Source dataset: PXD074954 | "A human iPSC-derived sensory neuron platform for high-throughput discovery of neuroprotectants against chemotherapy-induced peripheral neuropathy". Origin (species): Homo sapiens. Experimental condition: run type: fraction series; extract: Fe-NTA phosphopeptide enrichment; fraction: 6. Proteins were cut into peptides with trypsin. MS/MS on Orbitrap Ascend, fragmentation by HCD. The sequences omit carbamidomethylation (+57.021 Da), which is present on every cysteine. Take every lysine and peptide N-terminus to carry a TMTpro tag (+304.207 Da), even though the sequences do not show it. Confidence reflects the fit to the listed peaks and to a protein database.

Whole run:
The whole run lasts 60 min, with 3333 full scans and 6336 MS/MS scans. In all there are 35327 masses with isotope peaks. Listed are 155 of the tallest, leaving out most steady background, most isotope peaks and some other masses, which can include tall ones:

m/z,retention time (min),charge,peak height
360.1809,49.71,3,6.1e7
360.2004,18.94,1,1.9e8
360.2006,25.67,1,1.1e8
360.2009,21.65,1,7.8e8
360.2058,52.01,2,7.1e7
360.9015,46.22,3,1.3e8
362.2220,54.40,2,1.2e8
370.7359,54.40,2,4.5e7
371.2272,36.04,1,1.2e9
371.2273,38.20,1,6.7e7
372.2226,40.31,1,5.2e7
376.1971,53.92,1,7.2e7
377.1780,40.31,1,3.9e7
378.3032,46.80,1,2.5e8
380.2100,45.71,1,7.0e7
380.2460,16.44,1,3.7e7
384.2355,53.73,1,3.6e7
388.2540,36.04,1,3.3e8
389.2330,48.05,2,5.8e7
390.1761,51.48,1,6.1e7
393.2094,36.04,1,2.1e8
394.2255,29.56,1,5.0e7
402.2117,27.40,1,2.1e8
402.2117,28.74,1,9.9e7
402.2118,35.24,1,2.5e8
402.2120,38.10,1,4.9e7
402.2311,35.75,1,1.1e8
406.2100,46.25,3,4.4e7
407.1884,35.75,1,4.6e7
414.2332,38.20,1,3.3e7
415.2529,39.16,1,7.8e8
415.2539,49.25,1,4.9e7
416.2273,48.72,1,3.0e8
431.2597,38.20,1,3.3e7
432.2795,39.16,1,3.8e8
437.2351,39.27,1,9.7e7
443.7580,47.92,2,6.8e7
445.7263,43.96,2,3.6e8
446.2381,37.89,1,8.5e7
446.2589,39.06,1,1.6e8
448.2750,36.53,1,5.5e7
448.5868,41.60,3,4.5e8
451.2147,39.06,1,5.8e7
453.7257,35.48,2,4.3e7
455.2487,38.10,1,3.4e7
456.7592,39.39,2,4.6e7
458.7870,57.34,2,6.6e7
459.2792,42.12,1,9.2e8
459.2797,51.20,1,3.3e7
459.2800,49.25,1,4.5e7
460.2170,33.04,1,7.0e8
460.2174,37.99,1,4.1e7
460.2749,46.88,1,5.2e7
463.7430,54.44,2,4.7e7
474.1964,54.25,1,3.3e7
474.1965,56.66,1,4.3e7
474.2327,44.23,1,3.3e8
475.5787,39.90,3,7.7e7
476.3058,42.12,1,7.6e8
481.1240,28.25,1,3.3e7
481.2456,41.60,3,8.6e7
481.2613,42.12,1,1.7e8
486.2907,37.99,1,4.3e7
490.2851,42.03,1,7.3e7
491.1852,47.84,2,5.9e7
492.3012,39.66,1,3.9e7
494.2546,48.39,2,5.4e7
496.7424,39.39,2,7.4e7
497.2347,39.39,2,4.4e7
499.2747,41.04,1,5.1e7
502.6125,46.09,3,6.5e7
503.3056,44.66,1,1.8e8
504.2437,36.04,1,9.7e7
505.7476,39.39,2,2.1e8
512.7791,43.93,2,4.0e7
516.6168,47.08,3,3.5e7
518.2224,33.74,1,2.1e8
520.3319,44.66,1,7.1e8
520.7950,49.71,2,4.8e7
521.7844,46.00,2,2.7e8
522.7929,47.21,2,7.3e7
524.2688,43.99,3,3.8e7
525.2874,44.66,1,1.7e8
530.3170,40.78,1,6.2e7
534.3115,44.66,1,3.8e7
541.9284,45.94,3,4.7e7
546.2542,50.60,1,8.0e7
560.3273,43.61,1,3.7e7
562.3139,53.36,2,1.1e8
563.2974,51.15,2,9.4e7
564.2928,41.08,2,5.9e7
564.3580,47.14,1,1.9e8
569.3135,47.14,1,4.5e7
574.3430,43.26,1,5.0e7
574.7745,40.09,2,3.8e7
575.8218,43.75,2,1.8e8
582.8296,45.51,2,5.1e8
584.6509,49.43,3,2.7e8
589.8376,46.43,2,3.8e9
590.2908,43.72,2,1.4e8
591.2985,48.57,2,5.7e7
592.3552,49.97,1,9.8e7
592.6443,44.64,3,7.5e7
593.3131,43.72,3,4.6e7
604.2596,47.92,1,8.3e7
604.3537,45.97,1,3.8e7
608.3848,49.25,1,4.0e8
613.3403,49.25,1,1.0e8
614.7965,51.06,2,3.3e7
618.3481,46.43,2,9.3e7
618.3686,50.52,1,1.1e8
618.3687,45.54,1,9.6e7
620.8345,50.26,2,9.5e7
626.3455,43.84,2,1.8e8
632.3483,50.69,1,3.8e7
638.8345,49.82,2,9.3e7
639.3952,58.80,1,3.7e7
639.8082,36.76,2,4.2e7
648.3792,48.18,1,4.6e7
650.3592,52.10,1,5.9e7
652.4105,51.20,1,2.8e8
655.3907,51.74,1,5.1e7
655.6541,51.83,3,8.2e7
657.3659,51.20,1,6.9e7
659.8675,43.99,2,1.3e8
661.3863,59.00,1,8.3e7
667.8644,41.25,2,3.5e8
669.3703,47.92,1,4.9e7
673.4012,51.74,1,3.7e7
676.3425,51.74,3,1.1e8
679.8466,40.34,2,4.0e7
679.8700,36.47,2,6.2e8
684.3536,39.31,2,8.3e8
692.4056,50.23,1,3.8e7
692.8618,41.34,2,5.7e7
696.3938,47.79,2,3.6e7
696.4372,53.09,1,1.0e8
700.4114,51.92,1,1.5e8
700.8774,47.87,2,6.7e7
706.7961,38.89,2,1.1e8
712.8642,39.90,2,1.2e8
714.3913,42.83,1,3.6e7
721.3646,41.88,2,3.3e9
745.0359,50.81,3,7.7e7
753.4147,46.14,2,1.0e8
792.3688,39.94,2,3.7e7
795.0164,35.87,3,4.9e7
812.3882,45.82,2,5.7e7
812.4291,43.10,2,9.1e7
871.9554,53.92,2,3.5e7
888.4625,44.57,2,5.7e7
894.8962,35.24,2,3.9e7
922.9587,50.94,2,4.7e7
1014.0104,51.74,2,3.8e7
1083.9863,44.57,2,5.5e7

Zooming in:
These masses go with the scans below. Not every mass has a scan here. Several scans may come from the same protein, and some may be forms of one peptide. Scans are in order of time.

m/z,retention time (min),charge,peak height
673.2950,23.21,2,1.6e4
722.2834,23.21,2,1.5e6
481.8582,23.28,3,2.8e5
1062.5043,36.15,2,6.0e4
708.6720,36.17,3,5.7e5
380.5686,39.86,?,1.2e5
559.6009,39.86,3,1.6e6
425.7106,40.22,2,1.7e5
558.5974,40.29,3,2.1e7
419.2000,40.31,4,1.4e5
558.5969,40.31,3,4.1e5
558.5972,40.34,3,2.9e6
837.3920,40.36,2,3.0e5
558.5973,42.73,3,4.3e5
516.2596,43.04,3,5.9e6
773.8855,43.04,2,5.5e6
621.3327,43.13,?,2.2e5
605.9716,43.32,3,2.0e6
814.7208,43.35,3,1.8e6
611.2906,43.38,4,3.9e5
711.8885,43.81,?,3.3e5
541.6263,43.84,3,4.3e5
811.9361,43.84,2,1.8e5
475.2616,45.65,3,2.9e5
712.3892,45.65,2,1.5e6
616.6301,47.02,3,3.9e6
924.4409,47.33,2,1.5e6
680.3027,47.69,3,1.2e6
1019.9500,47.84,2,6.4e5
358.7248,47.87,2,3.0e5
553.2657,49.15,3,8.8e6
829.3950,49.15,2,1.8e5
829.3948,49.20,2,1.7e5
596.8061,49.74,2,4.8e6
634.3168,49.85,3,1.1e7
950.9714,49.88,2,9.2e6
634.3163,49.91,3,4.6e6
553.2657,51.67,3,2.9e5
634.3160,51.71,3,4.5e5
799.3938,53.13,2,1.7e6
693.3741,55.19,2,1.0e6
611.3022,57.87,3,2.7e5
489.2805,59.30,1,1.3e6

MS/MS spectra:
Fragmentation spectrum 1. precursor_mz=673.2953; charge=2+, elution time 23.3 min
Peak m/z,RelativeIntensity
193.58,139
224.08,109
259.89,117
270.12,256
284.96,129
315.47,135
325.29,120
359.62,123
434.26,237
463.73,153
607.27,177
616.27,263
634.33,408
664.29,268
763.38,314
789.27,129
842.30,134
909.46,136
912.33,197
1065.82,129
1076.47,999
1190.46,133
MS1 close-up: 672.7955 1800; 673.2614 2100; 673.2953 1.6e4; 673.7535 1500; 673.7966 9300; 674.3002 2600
Candidate peptides:
1. EAEEES[Dehydrated]DHN (80%)
2. EAEEE[Dehydrated]SDHN (5%)
Protein: Eukaryotic translation initiation factor 4 gamma 1 (EIF4G1, Q04637)
Labelled peaks (top candidate): 270.12 (y2), 434.26 (b1), 607.27 (b8++), 634.33 (b3), 664.29 (precursor-H2O++), 763.38 (b4), 912.33 (y8), 1076.47 (b7)

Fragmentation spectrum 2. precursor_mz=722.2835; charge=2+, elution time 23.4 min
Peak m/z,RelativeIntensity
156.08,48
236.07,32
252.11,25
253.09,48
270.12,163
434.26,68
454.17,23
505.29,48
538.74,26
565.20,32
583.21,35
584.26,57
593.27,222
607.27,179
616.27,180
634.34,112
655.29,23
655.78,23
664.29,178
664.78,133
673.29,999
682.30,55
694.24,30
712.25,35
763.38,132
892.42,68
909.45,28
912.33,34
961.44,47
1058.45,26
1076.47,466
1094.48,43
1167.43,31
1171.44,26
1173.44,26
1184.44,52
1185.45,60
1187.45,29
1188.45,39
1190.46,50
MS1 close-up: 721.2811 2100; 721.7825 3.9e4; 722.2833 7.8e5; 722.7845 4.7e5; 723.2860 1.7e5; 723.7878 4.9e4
Candidate peptides:
1. EAEEES[Phospho]DHN (99%)
Protein: Eukaryotic translation initiation factor 4 gamma 1 (EIF4G1, Q04637)
Labelled peaks: 252.11 (y2-H2O), 253.09 (y2-NH3), 270.12 (y2), 434.26 (b1), 454.17 (y4-H3PO4), 505.29 (b2), 583.21 (y5-H3PO4), 607.27 (b8-H3PO4++), 634.34 (b3), 673.29 (precursor-H3PO4++), 712.25 (y6-H3PO4), 763.38 (b4), 892.42 (b5), 912.33 (y8-H3PO4), 961.44 (b6-H3PO4), 1076.47 (b7-H3PO4)

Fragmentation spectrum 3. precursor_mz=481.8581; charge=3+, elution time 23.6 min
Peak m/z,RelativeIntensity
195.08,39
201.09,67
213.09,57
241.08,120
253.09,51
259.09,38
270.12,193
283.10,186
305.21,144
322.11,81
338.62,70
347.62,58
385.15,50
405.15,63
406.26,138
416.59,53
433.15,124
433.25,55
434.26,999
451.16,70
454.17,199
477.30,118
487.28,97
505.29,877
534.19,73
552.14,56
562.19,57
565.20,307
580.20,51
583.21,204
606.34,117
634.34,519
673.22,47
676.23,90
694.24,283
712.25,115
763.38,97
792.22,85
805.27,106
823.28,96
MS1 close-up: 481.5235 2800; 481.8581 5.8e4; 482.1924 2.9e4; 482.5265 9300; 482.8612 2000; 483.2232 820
The same neutral mass as scan 2, at another charge and at about the same time. Shared peaks include scan 2's b1, b2, b3, b4 and y2.
Candidate peptides:
1. EAEEES[Phospho]DHN (99%)
Protein: Eukaryotic translation initiation factor 4 gamma 1 (EIF4G1, Q04637)
Labelled peaks: 201.09 (int. AE), 241.08 (int. EE-H2O), 253.09 (y2-NH3), 259.09 (int. EE), 270.12 (y2), 305.21 (cleaved tag), 385.15 (y3), 406.26 (a1), 434.26 (b1), 454.17 (y4-H3PO4), 477.30 (a2), 487.28 (b2-H2O), 505.29 (b2), 552.14 (y4), 583.21 (y5-H3PO4), 606.34 (a3), 634.34 (b3), 712.25 (y6-H3PO4), 763.38 (b4), 792.22 (y6-H2O)

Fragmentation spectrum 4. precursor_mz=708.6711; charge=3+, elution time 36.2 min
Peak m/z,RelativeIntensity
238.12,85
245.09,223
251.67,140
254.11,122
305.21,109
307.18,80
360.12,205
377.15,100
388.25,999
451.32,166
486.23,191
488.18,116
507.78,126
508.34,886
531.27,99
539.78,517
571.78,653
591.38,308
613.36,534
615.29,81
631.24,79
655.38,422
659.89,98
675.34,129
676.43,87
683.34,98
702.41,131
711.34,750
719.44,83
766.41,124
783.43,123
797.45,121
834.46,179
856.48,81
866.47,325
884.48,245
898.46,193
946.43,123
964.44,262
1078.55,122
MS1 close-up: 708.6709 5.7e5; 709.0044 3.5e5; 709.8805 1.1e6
Candidate peptides:
1. T[Phospho]PQPSSPM[Oxidation]DQM[Oxidation]GK (99%)
Protein: AT-rich interactive domain-containing protein 1A (ARID1A, O14497)
Labelled peaks: 245.09 (int. PM[Oxidation]), 305.21 (cleaved tag), 360.12 (int. PM[Oxidation]D), 451.32 (y1), 486.23 (b1), 488.18 (int. PM[Oxidation]DQ), 508.34 (y2), 539.78 (y7-CH4SO++), 571.78 (y7++), 591.38 (y3-CH4SO), 613.36 (b3-H3PO4), 615.29 (y8++), 631.24 (int. PSSPM[Oxidation]D), 655.38 (y3), 683.34 (a3), 711.34 (b3), 719.44 (y4-CH4SO), 766.41 (y4-NH3), 783.43 (y4), 797.45 (b5-H3PO4), 834.46 (y5-CH4SO), 884.48 (b6-H3PO4), 898.46 (y5), 964.44 (b6-H2O), 1078.55 (y7-CH4SO)

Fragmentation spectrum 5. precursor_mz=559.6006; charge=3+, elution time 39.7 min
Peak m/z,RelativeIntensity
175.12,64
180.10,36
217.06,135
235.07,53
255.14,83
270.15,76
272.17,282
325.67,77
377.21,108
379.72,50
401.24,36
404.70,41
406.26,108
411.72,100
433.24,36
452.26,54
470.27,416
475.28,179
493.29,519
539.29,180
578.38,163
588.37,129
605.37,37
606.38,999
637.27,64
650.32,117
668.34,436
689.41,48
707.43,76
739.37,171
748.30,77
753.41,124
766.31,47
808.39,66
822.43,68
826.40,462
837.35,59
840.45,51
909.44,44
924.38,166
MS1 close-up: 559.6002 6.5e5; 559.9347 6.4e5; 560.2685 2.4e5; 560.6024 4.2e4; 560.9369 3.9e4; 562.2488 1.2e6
Candidate peptides:
1. TSLM[Oxidation]SAES[Phospho]PTPR (95%)
Protein: Presenilin-2 (PSEN2, P49810)
Labelled peaks: 175.12 (y1), 217.06 (int. M[Oxidation]S-H2O), 235.07 (int. M[Oxidation]S), 255.14 (y2-NH3), 270.15 (y5-H3PO4++), 272.17 (y2), 406.26 (b1), 452.26 (y4-H2O), 470.27 (y4), 475.28 (b2-H2O), 493.29 (b2), 539.29 (y5-H3PO4), 578.38 (a3), 588.37 (b3-H2O), 606.38 (b3), 637.27 (y5), 668.34 (y6-H3PO4), 689.41 (b4-CH4SO), 739.37 (y7-H3PO4), 748.30 (y6-H2O), 753.41 (b4), 766.31 (y6), 822.43 (b5-H2O), 826.40 (y8-H3PO4), 837.35 (y7), 840.45 (b5), 924.38 (y8)

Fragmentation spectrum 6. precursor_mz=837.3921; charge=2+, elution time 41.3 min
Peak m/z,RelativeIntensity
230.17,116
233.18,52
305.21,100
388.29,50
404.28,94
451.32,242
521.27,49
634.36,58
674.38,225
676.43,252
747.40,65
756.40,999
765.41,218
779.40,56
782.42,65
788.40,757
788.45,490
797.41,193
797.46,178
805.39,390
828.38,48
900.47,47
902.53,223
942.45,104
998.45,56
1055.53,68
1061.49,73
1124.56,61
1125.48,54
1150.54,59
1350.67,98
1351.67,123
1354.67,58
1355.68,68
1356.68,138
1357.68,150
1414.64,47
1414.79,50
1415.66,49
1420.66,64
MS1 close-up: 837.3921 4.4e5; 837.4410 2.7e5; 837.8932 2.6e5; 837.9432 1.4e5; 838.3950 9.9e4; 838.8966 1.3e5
Candidate peptides:
1. M[Oxidation]S[Phospho]ICSEDK (99%)
Protein: Kinase D-interacting substrate of 220 kDa (KIDINS220, Q9ULH0)
Labelled peaks: 305.21 (cleaved tag), 451.32 (y1), 521.27 (b2-H3PO4), 634.36 (b3-H3PO4), 765.41 (y4-NH3), 782.42 (y4), 788.40 (precursor-H3PO4++), 805.39 (precursor-CH4SO++), 828.38 (precursor-H2O++), 942.45 (y5), 1055.53 (y6), 1124.56 (y7-H3PO4), 1125.48 (b7-H3PO4)

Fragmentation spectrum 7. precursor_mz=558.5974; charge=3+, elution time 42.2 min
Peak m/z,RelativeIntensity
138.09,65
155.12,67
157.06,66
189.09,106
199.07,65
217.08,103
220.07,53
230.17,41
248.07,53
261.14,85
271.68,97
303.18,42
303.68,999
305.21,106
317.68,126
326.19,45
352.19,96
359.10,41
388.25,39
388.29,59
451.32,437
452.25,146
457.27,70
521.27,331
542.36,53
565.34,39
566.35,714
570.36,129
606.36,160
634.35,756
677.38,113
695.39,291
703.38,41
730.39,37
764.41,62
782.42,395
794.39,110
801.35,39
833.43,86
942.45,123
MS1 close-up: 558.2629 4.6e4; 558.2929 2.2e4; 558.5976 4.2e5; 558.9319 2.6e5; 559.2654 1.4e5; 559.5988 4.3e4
Same neutral mass as scan 6, in a different charge state. Shared peaks include scan 6's y1, y4 and y5.
Candidate peptides:
1. M[Oxidation]S[Phospho]ICSEDK (99%)
Protein: Kinase D-interacting substrate of 220 kDa (KIDINS220, Q9ULH0)
Labelled peaks: 189.09 (int. SE-CO), 199.07 (int. SE-H2O), 217.08 (int. SE), 220.07 (int. CS-CO), 248.07 (int. CS), 305.21 (cleaved tag), 451.32 (y1), 452.25 (b1), 521.27 (b2-H3PO4), 566.35 (y2), 634.35 (b3-H3PO4), 677.38 (y3-H2O), 695.39 (y3), 764.41 (y4-H2O), 782.42 (y4), 794.39 (b4-H3PO4), 942.45 (y5)

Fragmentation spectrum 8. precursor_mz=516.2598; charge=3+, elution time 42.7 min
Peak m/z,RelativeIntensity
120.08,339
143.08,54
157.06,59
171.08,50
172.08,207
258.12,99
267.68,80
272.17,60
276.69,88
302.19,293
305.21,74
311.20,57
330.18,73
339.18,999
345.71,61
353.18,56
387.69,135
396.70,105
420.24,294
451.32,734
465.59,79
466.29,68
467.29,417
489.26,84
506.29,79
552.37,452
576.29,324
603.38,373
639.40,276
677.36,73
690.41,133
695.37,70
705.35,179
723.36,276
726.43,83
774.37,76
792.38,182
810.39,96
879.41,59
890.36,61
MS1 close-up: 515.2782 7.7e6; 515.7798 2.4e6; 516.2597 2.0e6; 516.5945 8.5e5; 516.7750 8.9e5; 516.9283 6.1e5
Candidate peptides:
1. DS[Phospho]SFSSTK (65%)
2. DSS[Phospho]FSSTK (35%)
Protein: A-kinase anchor protein 6 (AKAP6, Q13023)
Labelled peaks (top candidate): 120.08 (immonium F), 267.68 (y2-H2O++), 276.69 (y2++), 305.21 (cleaved tag), 311.20 (y3-H2O++), 420.24 (b1), 451.32 (y1), 489.26 (b2-H3PO4), 552.37 (y2), 576.29 (b3-H3PO4), 639.40 (y3), 723.36 (b4-H3PO4), 726.43 (y4), 810.39 (b5-H3PO4), 890.36 (b5-H2O)

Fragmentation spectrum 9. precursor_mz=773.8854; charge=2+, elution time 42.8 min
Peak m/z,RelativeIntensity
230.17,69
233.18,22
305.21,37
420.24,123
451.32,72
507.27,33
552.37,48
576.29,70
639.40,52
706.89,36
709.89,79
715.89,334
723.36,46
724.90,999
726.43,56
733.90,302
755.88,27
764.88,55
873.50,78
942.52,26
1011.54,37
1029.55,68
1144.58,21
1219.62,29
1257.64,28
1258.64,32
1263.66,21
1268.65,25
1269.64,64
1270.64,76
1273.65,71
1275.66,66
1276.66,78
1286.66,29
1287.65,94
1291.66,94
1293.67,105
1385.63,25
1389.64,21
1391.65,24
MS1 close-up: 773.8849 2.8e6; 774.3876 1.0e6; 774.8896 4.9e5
Candidate peptides:
1. DSS[Phospho]FSSTK (98%)
Protein: A-kinase anchor protein 6 (AKAP6, Q13023)
Labelled peaks: 305.21 (cleaved tag), 420.24 (b1), 451.32 (y1), 507.27 (b2), 552.37 (y2), 576.29 (b3-H3PO4), 639.40 (y3), 723.36 (b4-H3PO4), 724.90 (precursor-H3PO4++), 726.43 (y4), 764.88 (precursor-H2O++), 873.50 (y5), 942.52 (y6-H3PO4), 1029.55 (y7-H3PO4)

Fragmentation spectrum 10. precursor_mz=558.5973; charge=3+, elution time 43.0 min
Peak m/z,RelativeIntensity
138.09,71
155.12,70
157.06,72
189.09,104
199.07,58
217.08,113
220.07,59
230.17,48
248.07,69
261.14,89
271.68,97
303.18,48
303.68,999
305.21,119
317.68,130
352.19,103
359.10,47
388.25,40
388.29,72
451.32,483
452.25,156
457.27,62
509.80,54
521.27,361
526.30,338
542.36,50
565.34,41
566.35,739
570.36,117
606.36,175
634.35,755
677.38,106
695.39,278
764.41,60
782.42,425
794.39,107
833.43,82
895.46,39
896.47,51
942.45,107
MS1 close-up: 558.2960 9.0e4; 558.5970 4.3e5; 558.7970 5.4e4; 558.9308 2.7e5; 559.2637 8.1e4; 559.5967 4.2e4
Same precursor as scan 7. Recurring here: scan 7's b1, y1, y2, y3, y4 and y5.
Candidate peptides:
1. M[Oxidation]S[Phospho]ICSEDK (99%)
Protein: Kinase D-interacting substrate of 220 kDa (KIDINS220, Q9ULH0)
Labelled peaks: 189.09 (int. SE-CO), 199.07 (int. SE-H2O), 217.08 (int. SE), 220.07 (int. CS-CO), 248.07 (int. CS), 305.21 (cleaved tag), 451.32 (y1), 452.25 (b1), 521.27 (b2-H3PO4), 566.35 (y2), 634.35 (b3-H3PO4), 677.38 (y3-H2O), 695.39 (y3), 764.41 (y4-H2O), 782.42 (y4), 794.39 (b4-H3PO4), 942.45 (y5)

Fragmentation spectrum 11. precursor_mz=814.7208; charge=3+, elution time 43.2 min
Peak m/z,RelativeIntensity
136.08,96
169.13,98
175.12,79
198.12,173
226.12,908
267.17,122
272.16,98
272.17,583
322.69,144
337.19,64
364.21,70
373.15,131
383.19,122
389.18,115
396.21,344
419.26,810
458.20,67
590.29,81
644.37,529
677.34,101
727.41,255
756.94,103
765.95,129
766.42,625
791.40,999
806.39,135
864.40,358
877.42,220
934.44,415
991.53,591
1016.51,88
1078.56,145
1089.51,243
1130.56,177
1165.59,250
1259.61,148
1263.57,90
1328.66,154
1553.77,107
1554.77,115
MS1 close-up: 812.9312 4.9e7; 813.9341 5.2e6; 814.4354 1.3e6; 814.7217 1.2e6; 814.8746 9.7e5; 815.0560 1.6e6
Candidate peptides:
1. NPQM[Oxidation]PQYSSPQPGSALS[Phospho]PR (90%)
2. NPQM[Oxidation]PQYSSPQPGS[Phospho]ALSPR (5%)
Protein: AT-rich interactive domain-containing protein 1A (ARID1A, O14497)
Labelled peaks (top candidate): 136.08 (immonium Y), 175.12 (y1), 198.12 (int. PQ-CO), 226.12 (int. PQ), 272.16 (int. SAL), 272.17 (y2), 373.15 (int. PQM[Oxidation]), 389.18 (int. PQY), 419.26 (b1), 644.37 (b3), 727.41 (b4-CH4SO), 766.42 (y8-H3PO4), 791.40 (b4), 864.40 (y8), 991.53 (y10-H3PO4), 1016.51 (b6), 1078.56 (y11-H3PO4), 1089.51 (y10), 1165.59 (y12-H3PO4), 1263.57 (y12), 1328.66 (y13-H3PO4), 1553.77 (y15-H3PO4), 1554.77 (y15-H3PO4 M+1)

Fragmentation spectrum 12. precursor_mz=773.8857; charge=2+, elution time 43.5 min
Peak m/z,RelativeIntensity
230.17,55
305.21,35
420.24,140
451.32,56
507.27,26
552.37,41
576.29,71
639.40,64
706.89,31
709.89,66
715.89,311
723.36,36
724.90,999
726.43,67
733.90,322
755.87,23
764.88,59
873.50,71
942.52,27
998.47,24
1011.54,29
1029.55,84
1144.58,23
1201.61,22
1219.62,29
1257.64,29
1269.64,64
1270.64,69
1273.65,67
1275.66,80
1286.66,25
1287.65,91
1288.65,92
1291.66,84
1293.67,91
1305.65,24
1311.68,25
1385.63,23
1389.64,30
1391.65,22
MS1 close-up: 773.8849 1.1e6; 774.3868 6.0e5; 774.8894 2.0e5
The same precursor as scan 9. Recurring here: that scan's b1, b2, y1, y2, y3, y4 and y5.
Candidate peptides:
1. DSS[Phospho]FSSTK (98%)
Protein: A-kinase anchor protein 6 (AKAP6, Q13023)
Labelled peaks: 305.21 (cleaved tag), 420.24 (b1), 451.32 (y1), 507.27 (b2), 552.37 (y2), 576.29 (b3-H3PO4), 639.40 (y3), 723.36 (b4-H3PO4), 724.90 (precursor-H3PO4++), 726.43 (y4), 764.88 (precursor-H2O++), 873.50 (y5), 942.52 (y6-H3PO4), 998.47 (b7-H3PO4), 1029.55 (y7-H3PO4)

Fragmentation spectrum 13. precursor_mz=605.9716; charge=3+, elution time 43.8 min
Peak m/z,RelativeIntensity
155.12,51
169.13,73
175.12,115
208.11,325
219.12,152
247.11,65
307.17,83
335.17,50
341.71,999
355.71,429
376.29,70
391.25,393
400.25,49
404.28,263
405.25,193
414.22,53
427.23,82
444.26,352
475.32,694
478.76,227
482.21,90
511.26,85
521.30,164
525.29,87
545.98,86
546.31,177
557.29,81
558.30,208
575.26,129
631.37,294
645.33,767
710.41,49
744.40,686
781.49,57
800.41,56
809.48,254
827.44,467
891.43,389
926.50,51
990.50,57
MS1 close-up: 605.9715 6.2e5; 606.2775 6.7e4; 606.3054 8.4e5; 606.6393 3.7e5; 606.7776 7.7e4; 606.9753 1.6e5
Candidate peptides:
1. VASS[Phospho]PVM[Oxidation]VSNPATR (80%)
2. VAS[Phospho]SPVM[Oxidation]VSNPATR (15%)
Protein: Host cell factor 1 (HCFC1, P51610)
Labelled peaks (top candidate): 175.12 (y1), 219.12 (int. VM[Oxidation]-CO), 247.11 (int. VM[Oxidation]), 376.29 (a1), 404.28 (b1), 427.23 (y4-NH3), 444.26 (y4), 475.32 (b2), 558.30 (y5), 631.37 (b4-H3PO4), 645.33 (y6), 744.40 (y7), 827.44 (y8-CH4SO), 891.43 (y8), 926.50 (y9-CH4SO), 990.50 (y9)

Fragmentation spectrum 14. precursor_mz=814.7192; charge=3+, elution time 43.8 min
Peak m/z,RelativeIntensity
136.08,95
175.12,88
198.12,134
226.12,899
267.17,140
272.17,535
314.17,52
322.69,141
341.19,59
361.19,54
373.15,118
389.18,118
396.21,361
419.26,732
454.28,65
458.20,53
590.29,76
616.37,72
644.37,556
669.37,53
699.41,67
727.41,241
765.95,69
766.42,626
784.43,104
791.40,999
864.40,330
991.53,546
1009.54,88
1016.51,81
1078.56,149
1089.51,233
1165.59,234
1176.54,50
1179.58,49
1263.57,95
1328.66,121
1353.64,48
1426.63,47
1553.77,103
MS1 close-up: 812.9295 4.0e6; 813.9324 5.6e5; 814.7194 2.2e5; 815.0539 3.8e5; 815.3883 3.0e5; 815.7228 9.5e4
Same precursor as scan 11. Recurring here: that scan's b3, b4, b6, y1, y2, y8, y10 and y12.
Candidate peptides:
1. NPQM[Oxidation]PQYSSPQPGSALS[Phospho]PR (99%)
Protein: AT-rich interactive domain-containing protein 1A (ARID1A, O14497)
Labelled peaks: 136.08 (immonium Y), 175.12 (y1), 198.12 (int. PQ-CO), 226.12 (int. PQ), 272.17 (y2), 341.19 (y3-H3PO4), 373.15 (int. PQM[Oxidation]), 389.18 (int. PQY), 419.26 (b1), 454.28 (y4-H3PO4), 616.37 (a3), 644.37 (b3), 669.37 (y7-H3PO4), 727.41 (b4-CH4SO), 766.42 (y8-H3PO4), 791.40 (b4), 864.40 (y8), 991.53 (y10-H3PO4), 1016.51 (b6), 1078.56 (y11-H3PO4), 1089.51 (y10), 1165.59 (y12-H3PO4), 1176.54 (y11), 1179.58 (b7), 1263.57 (y12), 1328.66 (y13-H3PO4), 1353.64 (b9), 1426.63 (y13), 1553.77 (y15-H3PO4)

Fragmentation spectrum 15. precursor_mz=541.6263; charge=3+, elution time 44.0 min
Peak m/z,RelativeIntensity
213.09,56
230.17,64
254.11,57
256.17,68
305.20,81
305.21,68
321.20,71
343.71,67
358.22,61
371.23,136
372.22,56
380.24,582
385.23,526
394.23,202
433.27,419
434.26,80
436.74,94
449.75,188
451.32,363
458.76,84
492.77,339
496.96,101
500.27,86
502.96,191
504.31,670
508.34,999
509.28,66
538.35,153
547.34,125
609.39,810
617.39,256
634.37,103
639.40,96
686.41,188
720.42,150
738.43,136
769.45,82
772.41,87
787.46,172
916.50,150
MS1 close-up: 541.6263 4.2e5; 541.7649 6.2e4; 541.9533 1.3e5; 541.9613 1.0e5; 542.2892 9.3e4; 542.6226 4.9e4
Candidate peptides:
1. QALS[Phospho]TETGK (95%)
Protein: WD repeat-containing protein 25 (WDR25, Q64LD2)
Labelled peaks: 305.20 (y3++), 305.21 (cleaved tag), 433.27 (b1), 451.32 (y1), 504.31 (b2), 508.34 (y2), 609.39 (y3), 617.39 (b3), 686.41 (b4-H3PO4), 720.42 (y4-H2O), 738.43 (y4), 787.46 (b5-H3PO4), 916.50 (b6-H3PO4)

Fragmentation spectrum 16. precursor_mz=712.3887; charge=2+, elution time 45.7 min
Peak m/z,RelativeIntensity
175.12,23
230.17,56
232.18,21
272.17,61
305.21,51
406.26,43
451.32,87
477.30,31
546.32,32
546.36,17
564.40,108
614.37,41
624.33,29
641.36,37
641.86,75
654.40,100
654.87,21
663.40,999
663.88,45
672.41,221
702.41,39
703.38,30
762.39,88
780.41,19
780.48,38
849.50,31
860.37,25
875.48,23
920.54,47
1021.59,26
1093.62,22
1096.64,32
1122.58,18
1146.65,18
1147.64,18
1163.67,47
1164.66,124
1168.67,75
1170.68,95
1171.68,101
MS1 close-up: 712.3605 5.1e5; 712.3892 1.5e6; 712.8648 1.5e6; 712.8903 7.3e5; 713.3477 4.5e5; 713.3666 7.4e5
Candidate peptides:
1. TAS[Phospho]TDLK (98%)
Protein: Rab11 family-interacting protein 1 (RAB11FIP1, Q6WKZ4)
Labelled peaks: 305.21 (cleaved tag), 406.26 (b1), 451.32 (y1), 477.30 (b2), 546.32 (b3-H3PO4), 564.40 (y2), 663.40 (precursor-H3PO4++), 703.38 (precursor-H2O++), 762.39 (b5-H3PO4), 780.48 (y4), 849.50 (y5-H3PO4), 860.37 (b5), 875.48 (b6-H3PO4), 920.54 (y6-H3PO4)

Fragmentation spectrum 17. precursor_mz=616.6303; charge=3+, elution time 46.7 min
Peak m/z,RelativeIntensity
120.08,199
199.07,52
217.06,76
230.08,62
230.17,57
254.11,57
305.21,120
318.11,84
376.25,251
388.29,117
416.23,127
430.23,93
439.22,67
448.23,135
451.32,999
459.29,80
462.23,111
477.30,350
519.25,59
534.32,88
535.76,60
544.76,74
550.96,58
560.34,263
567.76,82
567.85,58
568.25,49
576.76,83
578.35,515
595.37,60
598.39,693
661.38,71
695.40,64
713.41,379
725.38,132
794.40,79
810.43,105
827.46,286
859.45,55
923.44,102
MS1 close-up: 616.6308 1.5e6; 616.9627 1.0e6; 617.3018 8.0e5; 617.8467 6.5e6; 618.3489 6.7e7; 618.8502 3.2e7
Candidate peptides:
1. ATTM[Oxidation]S[Phospho]ENDFK (99%)
Protein: Junctional adhesion molecule B (JAM2, P57087)
Labelled peaks: 120.08 (immonium F), 230.08 (int. ND), 305.21 (cleaved tag), 376.25 (b1), 451.32 (y1), 459.29 (b2-H2O), 477.30 (b2), 560.34 (b3-H2O), 578.35 (b3), 598.39 (y2), 661.38 (b4-CH4SO), 695.40 (y3-H2O), 713.41 (y3), 725.38 (b4), 794.40 (b5-H3PO4), 810.43 (y4-NH3), 827.46 (y4), 923.44 (b6-H3PO4)

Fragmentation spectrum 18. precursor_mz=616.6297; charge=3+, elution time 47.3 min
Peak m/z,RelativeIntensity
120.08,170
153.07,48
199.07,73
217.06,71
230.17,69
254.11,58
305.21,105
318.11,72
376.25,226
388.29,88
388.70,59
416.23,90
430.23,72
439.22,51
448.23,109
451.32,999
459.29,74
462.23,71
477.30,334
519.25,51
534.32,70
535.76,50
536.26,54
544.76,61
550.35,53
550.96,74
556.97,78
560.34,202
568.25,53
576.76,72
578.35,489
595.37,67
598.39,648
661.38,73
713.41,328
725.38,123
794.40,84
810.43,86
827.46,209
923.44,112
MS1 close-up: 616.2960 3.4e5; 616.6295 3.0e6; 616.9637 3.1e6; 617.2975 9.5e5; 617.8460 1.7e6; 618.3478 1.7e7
Same precursor as scan 17. The peaks in common include that scan's b1, b2, b3, b4, y1, y2, y3 and y4.
Candidate peptides:
1. ATTM[Oxidation]S[Phospho]ENDFK (99%)
Protein: Junctional adhesion molecule B (JAM2, P57087)
Labelled peaks: 120.08 (immonium F), 305.21 (cleaved tag), 376.25 (b1), 451.32 (y1), 459.29 (b2-H2O), 477.30 (b2), 550.35 (a3), 560.34 (b3-H2O), 578.35 (b3), 598.39 (y2), 661.38 (b4-CH4SO), 713.41 (y3), 725.38 (b4), 794.40 (b5-H3PO4), 810.43 (y4-NH3), 827.46 (y4), 923.44 (b6-H3PO4)

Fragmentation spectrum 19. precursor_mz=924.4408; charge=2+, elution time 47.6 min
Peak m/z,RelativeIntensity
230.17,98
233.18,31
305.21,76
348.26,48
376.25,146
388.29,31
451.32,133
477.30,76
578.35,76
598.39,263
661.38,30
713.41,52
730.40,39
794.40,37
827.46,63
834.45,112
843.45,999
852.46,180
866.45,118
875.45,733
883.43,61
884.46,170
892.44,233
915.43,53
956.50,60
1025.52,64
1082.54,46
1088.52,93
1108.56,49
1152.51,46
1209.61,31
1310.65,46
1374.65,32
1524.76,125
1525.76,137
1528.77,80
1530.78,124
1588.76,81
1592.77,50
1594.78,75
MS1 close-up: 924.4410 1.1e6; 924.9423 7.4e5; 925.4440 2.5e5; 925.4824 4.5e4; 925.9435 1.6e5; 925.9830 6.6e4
Same neutral mass as scan 18, at another charge and at about the same time. Shared peaks include scan 18's b1, b2, b3, y1, y2, y3 and y4.
Candidate peptides:
1. ATTM[Oxidation]S[Phospho]ENDFK (98%)
Protein: Junctional adhesion molecule B (JAM2, P57087)
Labelled peaks: 305.21 (cleaved tag), 348.26 (a1), 376.25 (b1), 451.32 (y1), 477.30 (b2), 578.35 (b3), 598.39 (y2), 661.38 (b4-CH4SO), 713.41 (y3), 794.40 (b5-H3PO4), 827.46 (y4), 875.45 (precursor-H3PO4++), 892.44 (precursor-CH4SO++), 915.43 (precursor-H2O++), 956.50 (y5), 1025.52 (y6-H3PO4), 1152.51 (b8-H3PO4), 1374.65 (y9-H3PO4)

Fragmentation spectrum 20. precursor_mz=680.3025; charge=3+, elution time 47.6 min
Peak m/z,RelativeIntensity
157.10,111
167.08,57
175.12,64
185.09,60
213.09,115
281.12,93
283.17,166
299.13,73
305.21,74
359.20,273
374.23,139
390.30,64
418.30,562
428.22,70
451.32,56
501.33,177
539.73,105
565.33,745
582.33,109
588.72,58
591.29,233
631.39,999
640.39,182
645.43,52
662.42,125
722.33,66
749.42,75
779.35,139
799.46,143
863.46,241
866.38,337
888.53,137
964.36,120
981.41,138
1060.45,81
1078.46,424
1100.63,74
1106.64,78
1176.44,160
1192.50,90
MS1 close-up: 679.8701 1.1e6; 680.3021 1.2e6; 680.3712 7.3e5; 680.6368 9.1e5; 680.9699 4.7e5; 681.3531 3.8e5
Candidate peptides:
1. LM[Oxidation]PSNPDSGMYS[Phospho]PSR (98%)
Protein: AT-rich interactive domain-containing protein 1A (ARID1A, O14497)
Labelled peaks: 157.10 (int. PS-CO), 167.08 (int. PS-H2O), 175.12 (y1), 185.09 (int. PS), 213.09 (int. PD), 281.12 (int. PSN-H2O), 299.13 (int. PSN), 305.21 (cleaved tag), 359.20 (y3), 390.30 (a1), 418.30 (b1), 428.22 (y4-H3PO4), 501.33 (b2-CH4SO), 539.73 (y10-H3PO4++), 565.33 (b2), 588.72 (y10++), 591.29 (y5-H3PO4), 722.33 (y6-H3PO4), 749.42 (b4), 779.35 (y7-H3PO4), 799.46 (b5-CH4SO), 863.46 (b5), 866.38 (y8-H3PO4), 964.36 (y8), 981.41 (y9-H3PO4), 1078.46 (y10-H3PO4), 1176.44 (y10), 1192.50 (y11-H3PO4)

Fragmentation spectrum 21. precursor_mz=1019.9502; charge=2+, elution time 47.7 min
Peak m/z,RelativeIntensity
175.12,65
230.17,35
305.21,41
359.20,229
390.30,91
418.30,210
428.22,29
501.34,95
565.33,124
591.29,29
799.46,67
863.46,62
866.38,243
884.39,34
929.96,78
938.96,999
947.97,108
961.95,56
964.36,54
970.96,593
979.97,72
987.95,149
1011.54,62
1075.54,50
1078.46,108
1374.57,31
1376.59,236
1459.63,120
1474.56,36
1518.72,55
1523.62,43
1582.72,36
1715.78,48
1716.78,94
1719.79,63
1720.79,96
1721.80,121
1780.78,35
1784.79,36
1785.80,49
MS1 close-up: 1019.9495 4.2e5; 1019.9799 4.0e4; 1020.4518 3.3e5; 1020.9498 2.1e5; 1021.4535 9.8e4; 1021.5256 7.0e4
The same neutral mass as scan 20, at another charge and at about the same time. Shared peaks include scan 20's b1, b2, b5, y1, y3 and y8.
Candidate peptides:
1. LM[Oxidation]PSNPDSGMYS[Phospho]PSR (98%)
Protein: AT-rich interactive domain-containing protein 1A (ARID1A, O14497)
Labelled peaks: 175.12 (y1), 305.21 (cleaved tag), 359.20 (y3), 390.30 (a1), 418.30 (b1), 428.22 (y4-H3PO4), 501.34 (b2-CH4SO), 565.33 (b2), 591.29 (y5-H3PO4), 799.46 (b5-CH4SO), 863.46 (b5), 866.38 (y8-H3PO4), 964.36 (y8), 970.96 (precursor-H3PO4++), 987.95 (precursor-CH4SO++), 1011.54 (b7-CH4SO), 1075.54 (b7), 1078.46 (y10-H3PO4), 1376.59 (y13-H3PO4), 1474.56 (y13), 1523.62 (y14-H3PO4), 1582.72 (b12-H3PO4)

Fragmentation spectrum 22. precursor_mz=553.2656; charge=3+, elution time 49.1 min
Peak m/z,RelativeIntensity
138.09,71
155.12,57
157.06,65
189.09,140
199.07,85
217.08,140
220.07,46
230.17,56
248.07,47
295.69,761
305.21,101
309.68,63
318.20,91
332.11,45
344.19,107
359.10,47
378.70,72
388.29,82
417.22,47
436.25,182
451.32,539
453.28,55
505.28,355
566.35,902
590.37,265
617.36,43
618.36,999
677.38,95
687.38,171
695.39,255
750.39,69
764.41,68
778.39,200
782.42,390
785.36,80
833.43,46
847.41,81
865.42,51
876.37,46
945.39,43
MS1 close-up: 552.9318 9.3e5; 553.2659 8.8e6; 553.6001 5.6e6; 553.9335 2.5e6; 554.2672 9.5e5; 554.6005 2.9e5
Compared with scan 10, the neutral mass is about 16.00 Da lighter. Shared peaks include scan 10's y1, y2, y3 and y4. Shifted by that mass: that scan's b1 to 436.25.
Candidate peptides:
1. MS[Phospho]ICSEDK (99%)
Protein: Kinase D-interacting substrate of 220 kDa (KIDINS220, Q9ULH0)
Labelled peaks: 189.09 (int. SE-CO), 199.07 (int. SE-H2O), 217.08 (int. SE), 220.07 (int. CS-CO), 248.07 (int. CS), 305.21 (cleaved tag), 332.11 (int. SED), 436.25 (b1), 451.32 (y1), 505.28 (b2-H3PO4), 566.35 (y2), 618.36 (b3-H3PO4), 677.38 (y3-H2O), 695.39 (y3), 764.41 (y4-H2O), 778.39 (b4-H3PO4), 782.42 (y4), 865.42 (b5-H3PO4), 876.37 (b4), 945.39 (b5-H2O)

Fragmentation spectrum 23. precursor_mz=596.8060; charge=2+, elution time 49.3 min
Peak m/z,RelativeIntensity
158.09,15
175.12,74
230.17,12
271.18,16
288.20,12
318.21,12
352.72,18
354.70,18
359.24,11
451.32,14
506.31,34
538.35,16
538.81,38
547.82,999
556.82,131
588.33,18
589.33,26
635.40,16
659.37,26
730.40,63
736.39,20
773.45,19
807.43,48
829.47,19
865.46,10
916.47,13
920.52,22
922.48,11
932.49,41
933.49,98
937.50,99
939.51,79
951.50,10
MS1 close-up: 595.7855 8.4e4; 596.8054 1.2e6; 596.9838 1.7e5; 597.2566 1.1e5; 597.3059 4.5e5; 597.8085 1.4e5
Candidate peptides:
1. S[Phospho]QSFALR (65%)
2. SQS[Phospho]FALR (35%)
Protein: Caskin-2 (CASKIN2, Q8WXE0)
Labelled peaks (top candidate): 158.09 (y1-NH3), 175.12 (y1), 271.18 (y2-NH3), 288.20 (y2), 359.24 (y3), 506.31 (y4), 547.82 (precursor-H3PO4++), 589.33 (b3-H3PO4), 736.39 (b4-H3PO4), 807.43 (b5-H3PO4), 920.52 (b6-H3PO4)

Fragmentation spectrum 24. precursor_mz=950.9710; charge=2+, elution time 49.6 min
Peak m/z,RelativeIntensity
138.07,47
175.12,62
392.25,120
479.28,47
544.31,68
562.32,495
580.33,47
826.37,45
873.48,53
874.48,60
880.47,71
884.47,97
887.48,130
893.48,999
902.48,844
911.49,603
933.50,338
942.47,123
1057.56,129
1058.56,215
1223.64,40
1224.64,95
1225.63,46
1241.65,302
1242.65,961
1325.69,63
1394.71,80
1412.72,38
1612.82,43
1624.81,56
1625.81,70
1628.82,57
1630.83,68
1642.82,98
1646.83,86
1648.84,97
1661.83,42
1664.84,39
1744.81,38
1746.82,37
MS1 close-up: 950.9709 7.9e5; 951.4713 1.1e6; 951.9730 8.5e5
Candidate peptides:
1. SST[Phospho]PSPSPLNLSSSR (85%)
2. SSTPS[Phospho]PSPLNLSSSR (5%)
Protein: Zinc finger E-box-binding homeobox 1 (ZEB1, P37275)
Labelled peaks (top candidate): 175.12 (y1), 392.25 (b1), 479.28 (b2), 562.32 (b3-H3PO4), 826.37 (b5-H2O), 873.48 (y8), 1057.56 (y10), 1223.64 (y12-H2O), 1241.65 (y12)

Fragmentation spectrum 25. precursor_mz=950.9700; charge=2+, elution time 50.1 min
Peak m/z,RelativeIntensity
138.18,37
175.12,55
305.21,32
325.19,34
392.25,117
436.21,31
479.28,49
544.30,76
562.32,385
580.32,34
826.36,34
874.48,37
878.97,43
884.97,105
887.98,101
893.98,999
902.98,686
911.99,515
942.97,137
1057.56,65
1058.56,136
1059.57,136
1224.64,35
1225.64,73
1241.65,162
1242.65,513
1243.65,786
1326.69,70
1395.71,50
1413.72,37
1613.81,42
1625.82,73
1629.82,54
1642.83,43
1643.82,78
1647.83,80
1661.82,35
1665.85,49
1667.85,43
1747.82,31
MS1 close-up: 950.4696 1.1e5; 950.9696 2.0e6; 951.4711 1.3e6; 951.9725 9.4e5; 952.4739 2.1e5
The same precursor as scan 24. Shared peaks include scan 24's b1, b2, y1, y10 and y12.
Candidate peptides:
1. SST[Phospho]PSPSPLNLSSSR (85%)
Protein: Zinc finger E-box-binding homeobox 1 (ZEB1, P37275)
Labelled peaks: 175.12 (y1), 305.21 (cleaved tag), 392.25 (b1), 436.21 (y4), 479.28 (b2), 562.32 (b3-H3PO4), 826.36 (b5-H2O), 1057.56 (y10), 1241.65 (y12)

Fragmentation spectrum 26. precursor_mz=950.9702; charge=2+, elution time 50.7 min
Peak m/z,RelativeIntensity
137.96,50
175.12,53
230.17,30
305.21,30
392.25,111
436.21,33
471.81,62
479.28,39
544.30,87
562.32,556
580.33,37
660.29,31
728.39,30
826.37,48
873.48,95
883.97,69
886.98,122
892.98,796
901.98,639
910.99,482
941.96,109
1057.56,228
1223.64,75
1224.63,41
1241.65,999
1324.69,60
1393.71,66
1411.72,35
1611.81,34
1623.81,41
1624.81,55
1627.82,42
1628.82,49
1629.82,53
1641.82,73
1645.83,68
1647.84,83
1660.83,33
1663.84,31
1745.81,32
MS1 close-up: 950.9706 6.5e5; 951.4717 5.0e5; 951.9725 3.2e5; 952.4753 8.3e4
The same precursor as scan 25. Recurring here: scan 25's b1, b2, y1, y4, y10 and y12.
Candidate peptides:
1. SST[Phospho]PSPSPLNLSSSR (98%)
Protein: Zinc finger E-box-binding homeobox 1 (ZEB1, P37275)
Labelled peaks: 175.12 (y1), 305.21 (cleaved tag), 392.25 (b1), 436.21 (y4), 479.28 (b2), 562.32 (b3-H3PO4), 660.29 (b3), 826.37 (b5-H2O), 873.48 (y8), 901.98 (precursor-H3PO4++), 941.96 (precursor-H2O++), 1057.56 (y10), 1223.64 (y12-H2O), 1224.63 (y12-NH3), 1241.65 (y12), 1324.69 (y13-H3PO4), 1411.72 (y14-H3PO4)

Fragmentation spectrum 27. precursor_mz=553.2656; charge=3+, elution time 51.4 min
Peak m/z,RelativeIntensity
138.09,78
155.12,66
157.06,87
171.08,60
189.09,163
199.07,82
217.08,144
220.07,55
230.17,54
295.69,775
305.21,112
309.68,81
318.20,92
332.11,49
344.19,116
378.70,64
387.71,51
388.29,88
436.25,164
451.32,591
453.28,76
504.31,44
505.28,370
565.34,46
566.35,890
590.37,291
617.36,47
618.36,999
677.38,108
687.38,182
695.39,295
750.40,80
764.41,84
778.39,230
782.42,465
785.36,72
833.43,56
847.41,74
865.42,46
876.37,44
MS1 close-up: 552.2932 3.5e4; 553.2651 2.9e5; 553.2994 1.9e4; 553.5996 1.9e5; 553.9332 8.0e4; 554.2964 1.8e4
Same precursor as scan 22, but 2 min later. The peaks in common include scan 22's b1, b4, y1, y2, y3 and y4.
Candidate peptides:
1. MS[Phospho]ICSEDK (99%)
Protein: Kinase D-interacting substrate of 220 kDa (KIDINS220, Q9ULH0)
Labelled peaks: 189.09 (int. SE-CO), 199.07 (int. SE-H2O), 217.08 (int. SE), 305.21 (cleaved tag), 332.11 (int. SED), 436.25 (b1), 451.32 (y1), 505.28 (b2-H3PO4), 566.35 (y2), 618.36 (b3-H3PO4), 677.38 (y3-H2O), 695.39 (y3), 764.41 (y4-H2O), 778.39 (b4-H3PO4), 782.42 (y4), 865.42 (b5-H3PO4), 876.37 (b4)

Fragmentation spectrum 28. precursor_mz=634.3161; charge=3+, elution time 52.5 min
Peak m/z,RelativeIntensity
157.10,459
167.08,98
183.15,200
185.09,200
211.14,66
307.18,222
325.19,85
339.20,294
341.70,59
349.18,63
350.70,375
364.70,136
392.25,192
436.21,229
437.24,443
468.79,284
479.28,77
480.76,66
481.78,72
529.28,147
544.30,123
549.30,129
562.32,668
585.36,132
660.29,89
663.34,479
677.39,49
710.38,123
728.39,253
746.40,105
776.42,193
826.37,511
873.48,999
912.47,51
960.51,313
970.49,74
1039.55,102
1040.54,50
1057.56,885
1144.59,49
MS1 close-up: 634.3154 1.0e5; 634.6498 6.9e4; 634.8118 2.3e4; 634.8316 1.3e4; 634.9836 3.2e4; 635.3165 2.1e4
The same neutral mass as scan 26, at another charge, but 2 min later. Recurring here: that scan's b1, b2, b3, y4, y8 and y10.
Candidate peptides:
1. SST[Phospho]PSPSPLNLSSSR (95%)
Protein: Zinc finger E-box-binding homeobox 1 (ZEB1, P37275)
Labelled peaks: 157.10 (int. PS-CO), 167.08 (int. PS-H2O), 183.15 (int. PL-CO), 185.09 (int. PS), 211.14 (int. PL), 325.19 (int. PLN), 349.18 (y3), 392.25 (b1), 436.21 (y4), 437.24 (y8++), 479.28 (b2), 480.76 (y9++), 529.28 (y10++), 549.30 (y5), 562.32 (b3-H3PO4), 660.29 (b3), 663.34 (y6), 746.40 (b5-H3PO4), 776.42 (y7), 826.37 (b5-H2O), 873.48 (y8), 960.51 (y9), 1039.55 (y10-H2O), 1040.54 (y10-NH3), 1057.56 (y10), 1144.59 (y11)

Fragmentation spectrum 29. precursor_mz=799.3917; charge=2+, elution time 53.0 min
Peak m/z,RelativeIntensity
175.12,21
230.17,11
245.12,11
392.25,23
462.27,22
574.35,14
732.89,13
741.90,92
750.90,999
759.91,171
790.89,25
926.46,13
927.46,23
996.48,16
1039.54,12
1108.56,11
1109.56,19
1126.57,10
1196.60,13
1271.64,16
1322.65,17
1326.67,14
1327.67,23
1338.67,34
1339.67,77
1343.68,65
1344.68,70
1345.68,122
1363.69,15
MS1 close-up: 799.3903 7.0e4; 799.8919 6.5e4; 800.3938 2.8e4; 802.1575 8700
Candidate peptides:
1. SIS[Phospho]FTSESISR (70%)
2. S[Phospho]ISFTSESISR (15%)
Protein: Protein Aster-C (GRAMD1C, Q8IYS0)
Labelled peaks (top candidate): 175.12 (y1), 245.12 (y2-NH3), 392.25 (b1), 462.27 (y4), 574.35 (b3-H3PO4), 790.89 (precursor-NH3++), 926.46 (y8), 1108.56 (y10-H3PO4)

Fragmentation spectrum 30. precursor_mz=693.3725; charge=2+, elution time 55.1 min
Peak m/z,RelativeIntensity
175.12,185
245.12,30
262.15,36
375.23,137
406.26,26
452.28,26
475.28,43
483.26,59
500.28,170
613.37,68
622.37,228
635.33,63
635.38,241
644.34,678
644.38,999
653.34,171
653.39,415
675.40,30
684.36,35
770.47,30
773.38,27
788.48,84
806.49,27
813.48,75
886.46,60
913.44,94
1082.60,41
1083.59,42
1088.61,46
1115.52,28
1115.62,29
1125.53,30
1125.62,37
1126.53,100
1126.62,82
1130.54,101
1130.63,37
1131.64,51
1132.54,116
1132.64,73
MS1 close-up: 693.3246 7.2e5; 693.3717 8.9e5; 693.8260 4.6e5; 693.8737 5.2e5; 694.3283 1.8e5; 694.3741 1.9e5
Candidate peptides:
1. TS[Phospho]SIIPVER (95%)
Protein: Receptor-type tyrosine-protein phosphatase zeta (PTPRZ1, P23471)
Labelled peaks: 175.12 (y1), 406.26 (b1), 475.28 (b2-H3PO4), 483.26 (y4-NH3), 500.28 (y4), 613.37 (y5), 644.38 (precursor-H3PO4++), 675.40 (b4-H3PO4), 684.36 (precursor-H2O++), 773.38 (b4), 788.48 (b5-H3PO4), 813.48 (y7), 886.46 (b5)

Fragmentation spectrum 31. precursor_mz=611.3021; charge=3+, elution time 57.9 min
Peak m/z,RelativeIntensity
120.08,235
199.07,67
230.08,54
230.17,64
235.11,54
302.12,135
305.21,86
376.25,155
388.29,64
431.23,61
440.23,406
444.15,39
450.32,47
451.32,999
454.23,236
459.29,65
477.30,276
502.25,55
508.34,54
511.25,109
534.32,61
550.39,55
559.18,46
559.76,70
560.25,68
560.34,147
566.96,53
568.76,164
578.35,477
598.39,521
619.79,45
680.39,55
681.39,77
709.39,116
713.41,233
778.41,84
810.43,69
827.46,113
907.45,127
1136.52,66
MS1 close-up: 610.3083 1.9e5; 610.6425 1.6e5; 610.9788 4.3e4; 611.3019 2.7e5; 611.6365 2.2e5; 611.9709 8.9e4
Compared with scan 19, this peptide measures about 15.98 Da lighter. The peaks in common include scan 19's b1, b2, b3, y1, y2, y3 and y4.
Candidate peptides:
1. ATTMS[Phospho]ENDFK (90%)
Protein: Junctional adhesion molecule B (JAM2, P57087)
Labelled peaks: 120.08 (immonium F), 230.08 (int. ND), 305.21 (cleaved tag), 376.25 (b1), 451.32 (y1), 459.29 (b2-H2O), 477.30 (b2), 560.34 (b3-H2O), 578.35 (b3), 598.39 (y2), 681.39 (a4), 709.39 (b4), 713.41 (y3), 778.41 (b5-H3PO4), 810.43 (y4-NH3), 827.46 (y4), 907.45 (b6-H3PO4), 1136.52 (b8-H3PO4)

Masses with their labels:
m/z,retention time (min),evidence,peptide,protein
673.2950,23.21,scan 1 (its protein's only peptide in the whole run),EAEEES[Dehydrated]DHN (site uncertain),EIF4G1 (rests on one peptide)
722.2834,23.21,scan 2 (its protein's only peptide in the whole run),EAEEES[Phospho]DHN,EIF4G1 (rests on one peptide)
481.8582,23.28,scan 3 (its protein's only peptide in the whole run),EAEEES[Phospho]DHN,EIF4G1 (rests on one peptide)
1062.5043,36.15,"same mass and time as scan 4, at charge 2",T[Phospho]PQPSSPM[Oxidation]DQM[Oxidation]GK,ARID1A
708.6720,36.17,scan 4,T[Phospho]PQPSSPM[Oxidation]DQM[Oxidation]GK,ARID1A
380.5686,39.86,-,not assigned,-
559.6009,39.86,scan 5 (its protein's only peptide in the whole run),TSLM[Oxidation]SAES[Phospho]PTPR,PSEN2 (rests on one peptide)
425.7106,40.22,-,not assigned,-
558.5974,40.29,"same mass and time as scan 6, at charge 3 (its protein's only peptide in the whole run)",M[Oxidation]S[Phospho]ICSEDK,KIDINS220 (rests on one peptide)
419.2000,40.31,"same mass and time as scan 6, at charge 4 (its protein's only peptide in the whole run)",M[Oxidation]S[Phospho]ICSEDK,KIDINS220 (rests on one peptide)
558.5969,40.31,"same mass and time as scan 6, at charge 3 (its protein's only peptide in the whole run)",M[Oxidation]S[Phospho]ICSEDK,KIDINS220 (rests on one peptide)
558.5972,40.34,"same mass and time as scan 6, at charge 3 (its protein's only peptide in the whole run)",M[Oxidation]S[Phospho]ICSEDK,KIDINS220 (rests on one peptide)
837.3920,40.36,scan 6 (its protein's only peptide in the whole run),M[Oxidation]S[Phospho]ICSEDK,KIDINS220 (rests on one peptide)
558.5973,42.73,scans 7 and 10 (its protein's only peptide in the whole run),M[Oxidation]S[Phospho]ICSEDK,KIDINS220 (rests on one peptide)
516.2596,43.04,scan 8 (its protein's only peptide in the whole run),DS[Phospho]SFSSTK (site uncertain),AKAP6 (rests on one peptide)
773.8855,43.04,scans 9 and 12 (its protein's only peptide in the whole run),DSS[Phospho]FSSTK,AKAP6 (rests on one peptide)
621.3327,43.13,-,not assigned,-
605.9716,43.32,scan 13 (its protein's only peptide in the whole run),VASS[Phospho]PVM[Oxidation]VSNPATR (site uncertain),HCFC1 (rests on one peptide)
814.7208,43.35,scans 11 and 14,NPQM[Oxidation]PQYSSPQPGSALS[Phospho]PR,ARID1A
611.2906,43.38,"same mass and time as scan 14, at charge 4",NPQM[Oxidation]PQYSSPQPGSALS[Phospho]PR,ARID1A
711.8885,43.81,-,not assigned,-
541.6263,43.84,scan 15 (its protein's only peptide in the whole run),QALS[Phospho]TETGK,WDR25 (rests on one peptide)
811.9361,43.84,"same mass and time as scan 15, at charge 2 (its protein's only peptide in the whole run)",QALS[Phospho]TETGK,WDR25 (rests on one peptide)
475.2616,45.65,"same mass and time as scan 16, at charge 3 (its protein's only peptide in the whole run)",TAS[Phospho]TDLK,RAB11FIP1 (rests on one peptide)
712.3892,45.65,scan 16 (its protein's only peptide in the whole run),TAS[Phospho]TDLK,RAB11FIP1 (rests on one peptide)
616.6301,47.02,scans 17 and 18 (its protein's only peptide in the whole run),ATTM[Oxidation]S[Phospho]ENDFK,JAM2 (rests on one peptide)
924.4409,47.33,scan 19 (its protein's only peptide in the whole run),ATTM[Oxidation]S[Phospho]ENDFK,JAM2 (rests on one peptide)
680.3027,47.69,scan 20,LM[Oxidation]PSNPDSGMYS[Phospho]PSR,ARID1A
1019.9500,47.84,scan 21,LM[Oxidation]PSNPDSGMYS[Phospho]PSR,ARID1A
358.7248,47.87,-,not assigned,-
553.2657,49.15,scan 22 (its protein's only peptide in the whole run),MS[Phospho]ICSEDK,KIDINS220 (rests on one peptide)
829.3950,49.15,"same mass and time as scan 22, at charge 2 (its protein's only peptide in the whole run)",MS[Phospho]ICSEDK,KIDINS220 (rests on one peptide)
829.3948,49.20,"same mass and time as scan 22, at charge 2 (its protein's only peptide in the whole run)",MS[Phospho]ICSEDK,KIDINS220 (rests on one peptide)
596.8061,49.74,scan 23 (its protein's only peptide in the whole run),S[Phospho]QSFALR (site uncertain),CASKIN2 (rests on one peptide)
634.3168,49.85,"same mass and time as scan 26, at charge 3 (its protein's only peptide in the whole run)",SST[Phospho]PSPSPLNLSSSR,ZEB1 (rests on one peptide)
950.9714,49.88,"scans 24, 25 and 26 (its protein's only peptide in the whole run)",SST[Phospho]PSPSPLNLSSSR,ZEB1 (rests on one peptide)
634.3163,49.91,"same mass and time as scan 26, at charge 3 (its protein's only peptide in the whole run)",SST[Phospho]PSPSPLNLSSSR,ZEB1 (rests on one peptide)
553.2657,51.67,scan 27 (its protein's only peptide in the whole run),MS[Phospho]ICSEDK,KIDINS220 (rests on one peptide)
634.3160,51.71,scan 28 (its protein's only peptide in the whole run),SST[Phospho]PSPSPLNLSSSR,ZEB1 (rests on one peptide)
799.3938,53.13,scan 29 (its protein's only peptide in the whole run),SIS[Phospho]FTSESISR (site uncertain),GRAMD1C (rests on one peptide)
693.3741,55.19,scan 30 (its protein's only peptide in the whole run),TS[Phospho]SIIPVER,PTPRZ1 (rests on one peptide)
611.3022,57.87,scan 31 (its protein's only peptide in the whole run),ATTMS[Phospho]ENDFK,JAM2 (rests on one peptide)
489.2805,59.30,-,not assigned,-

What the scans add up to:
- Scans 4, 11, 14, 20 and 21: 3 peptides of AT-rich interactive domain-containing protein 1A (ARID1A, O14497). These scans cover residues 377-389, 756-774 and 1309-1323 of its 2285 residues.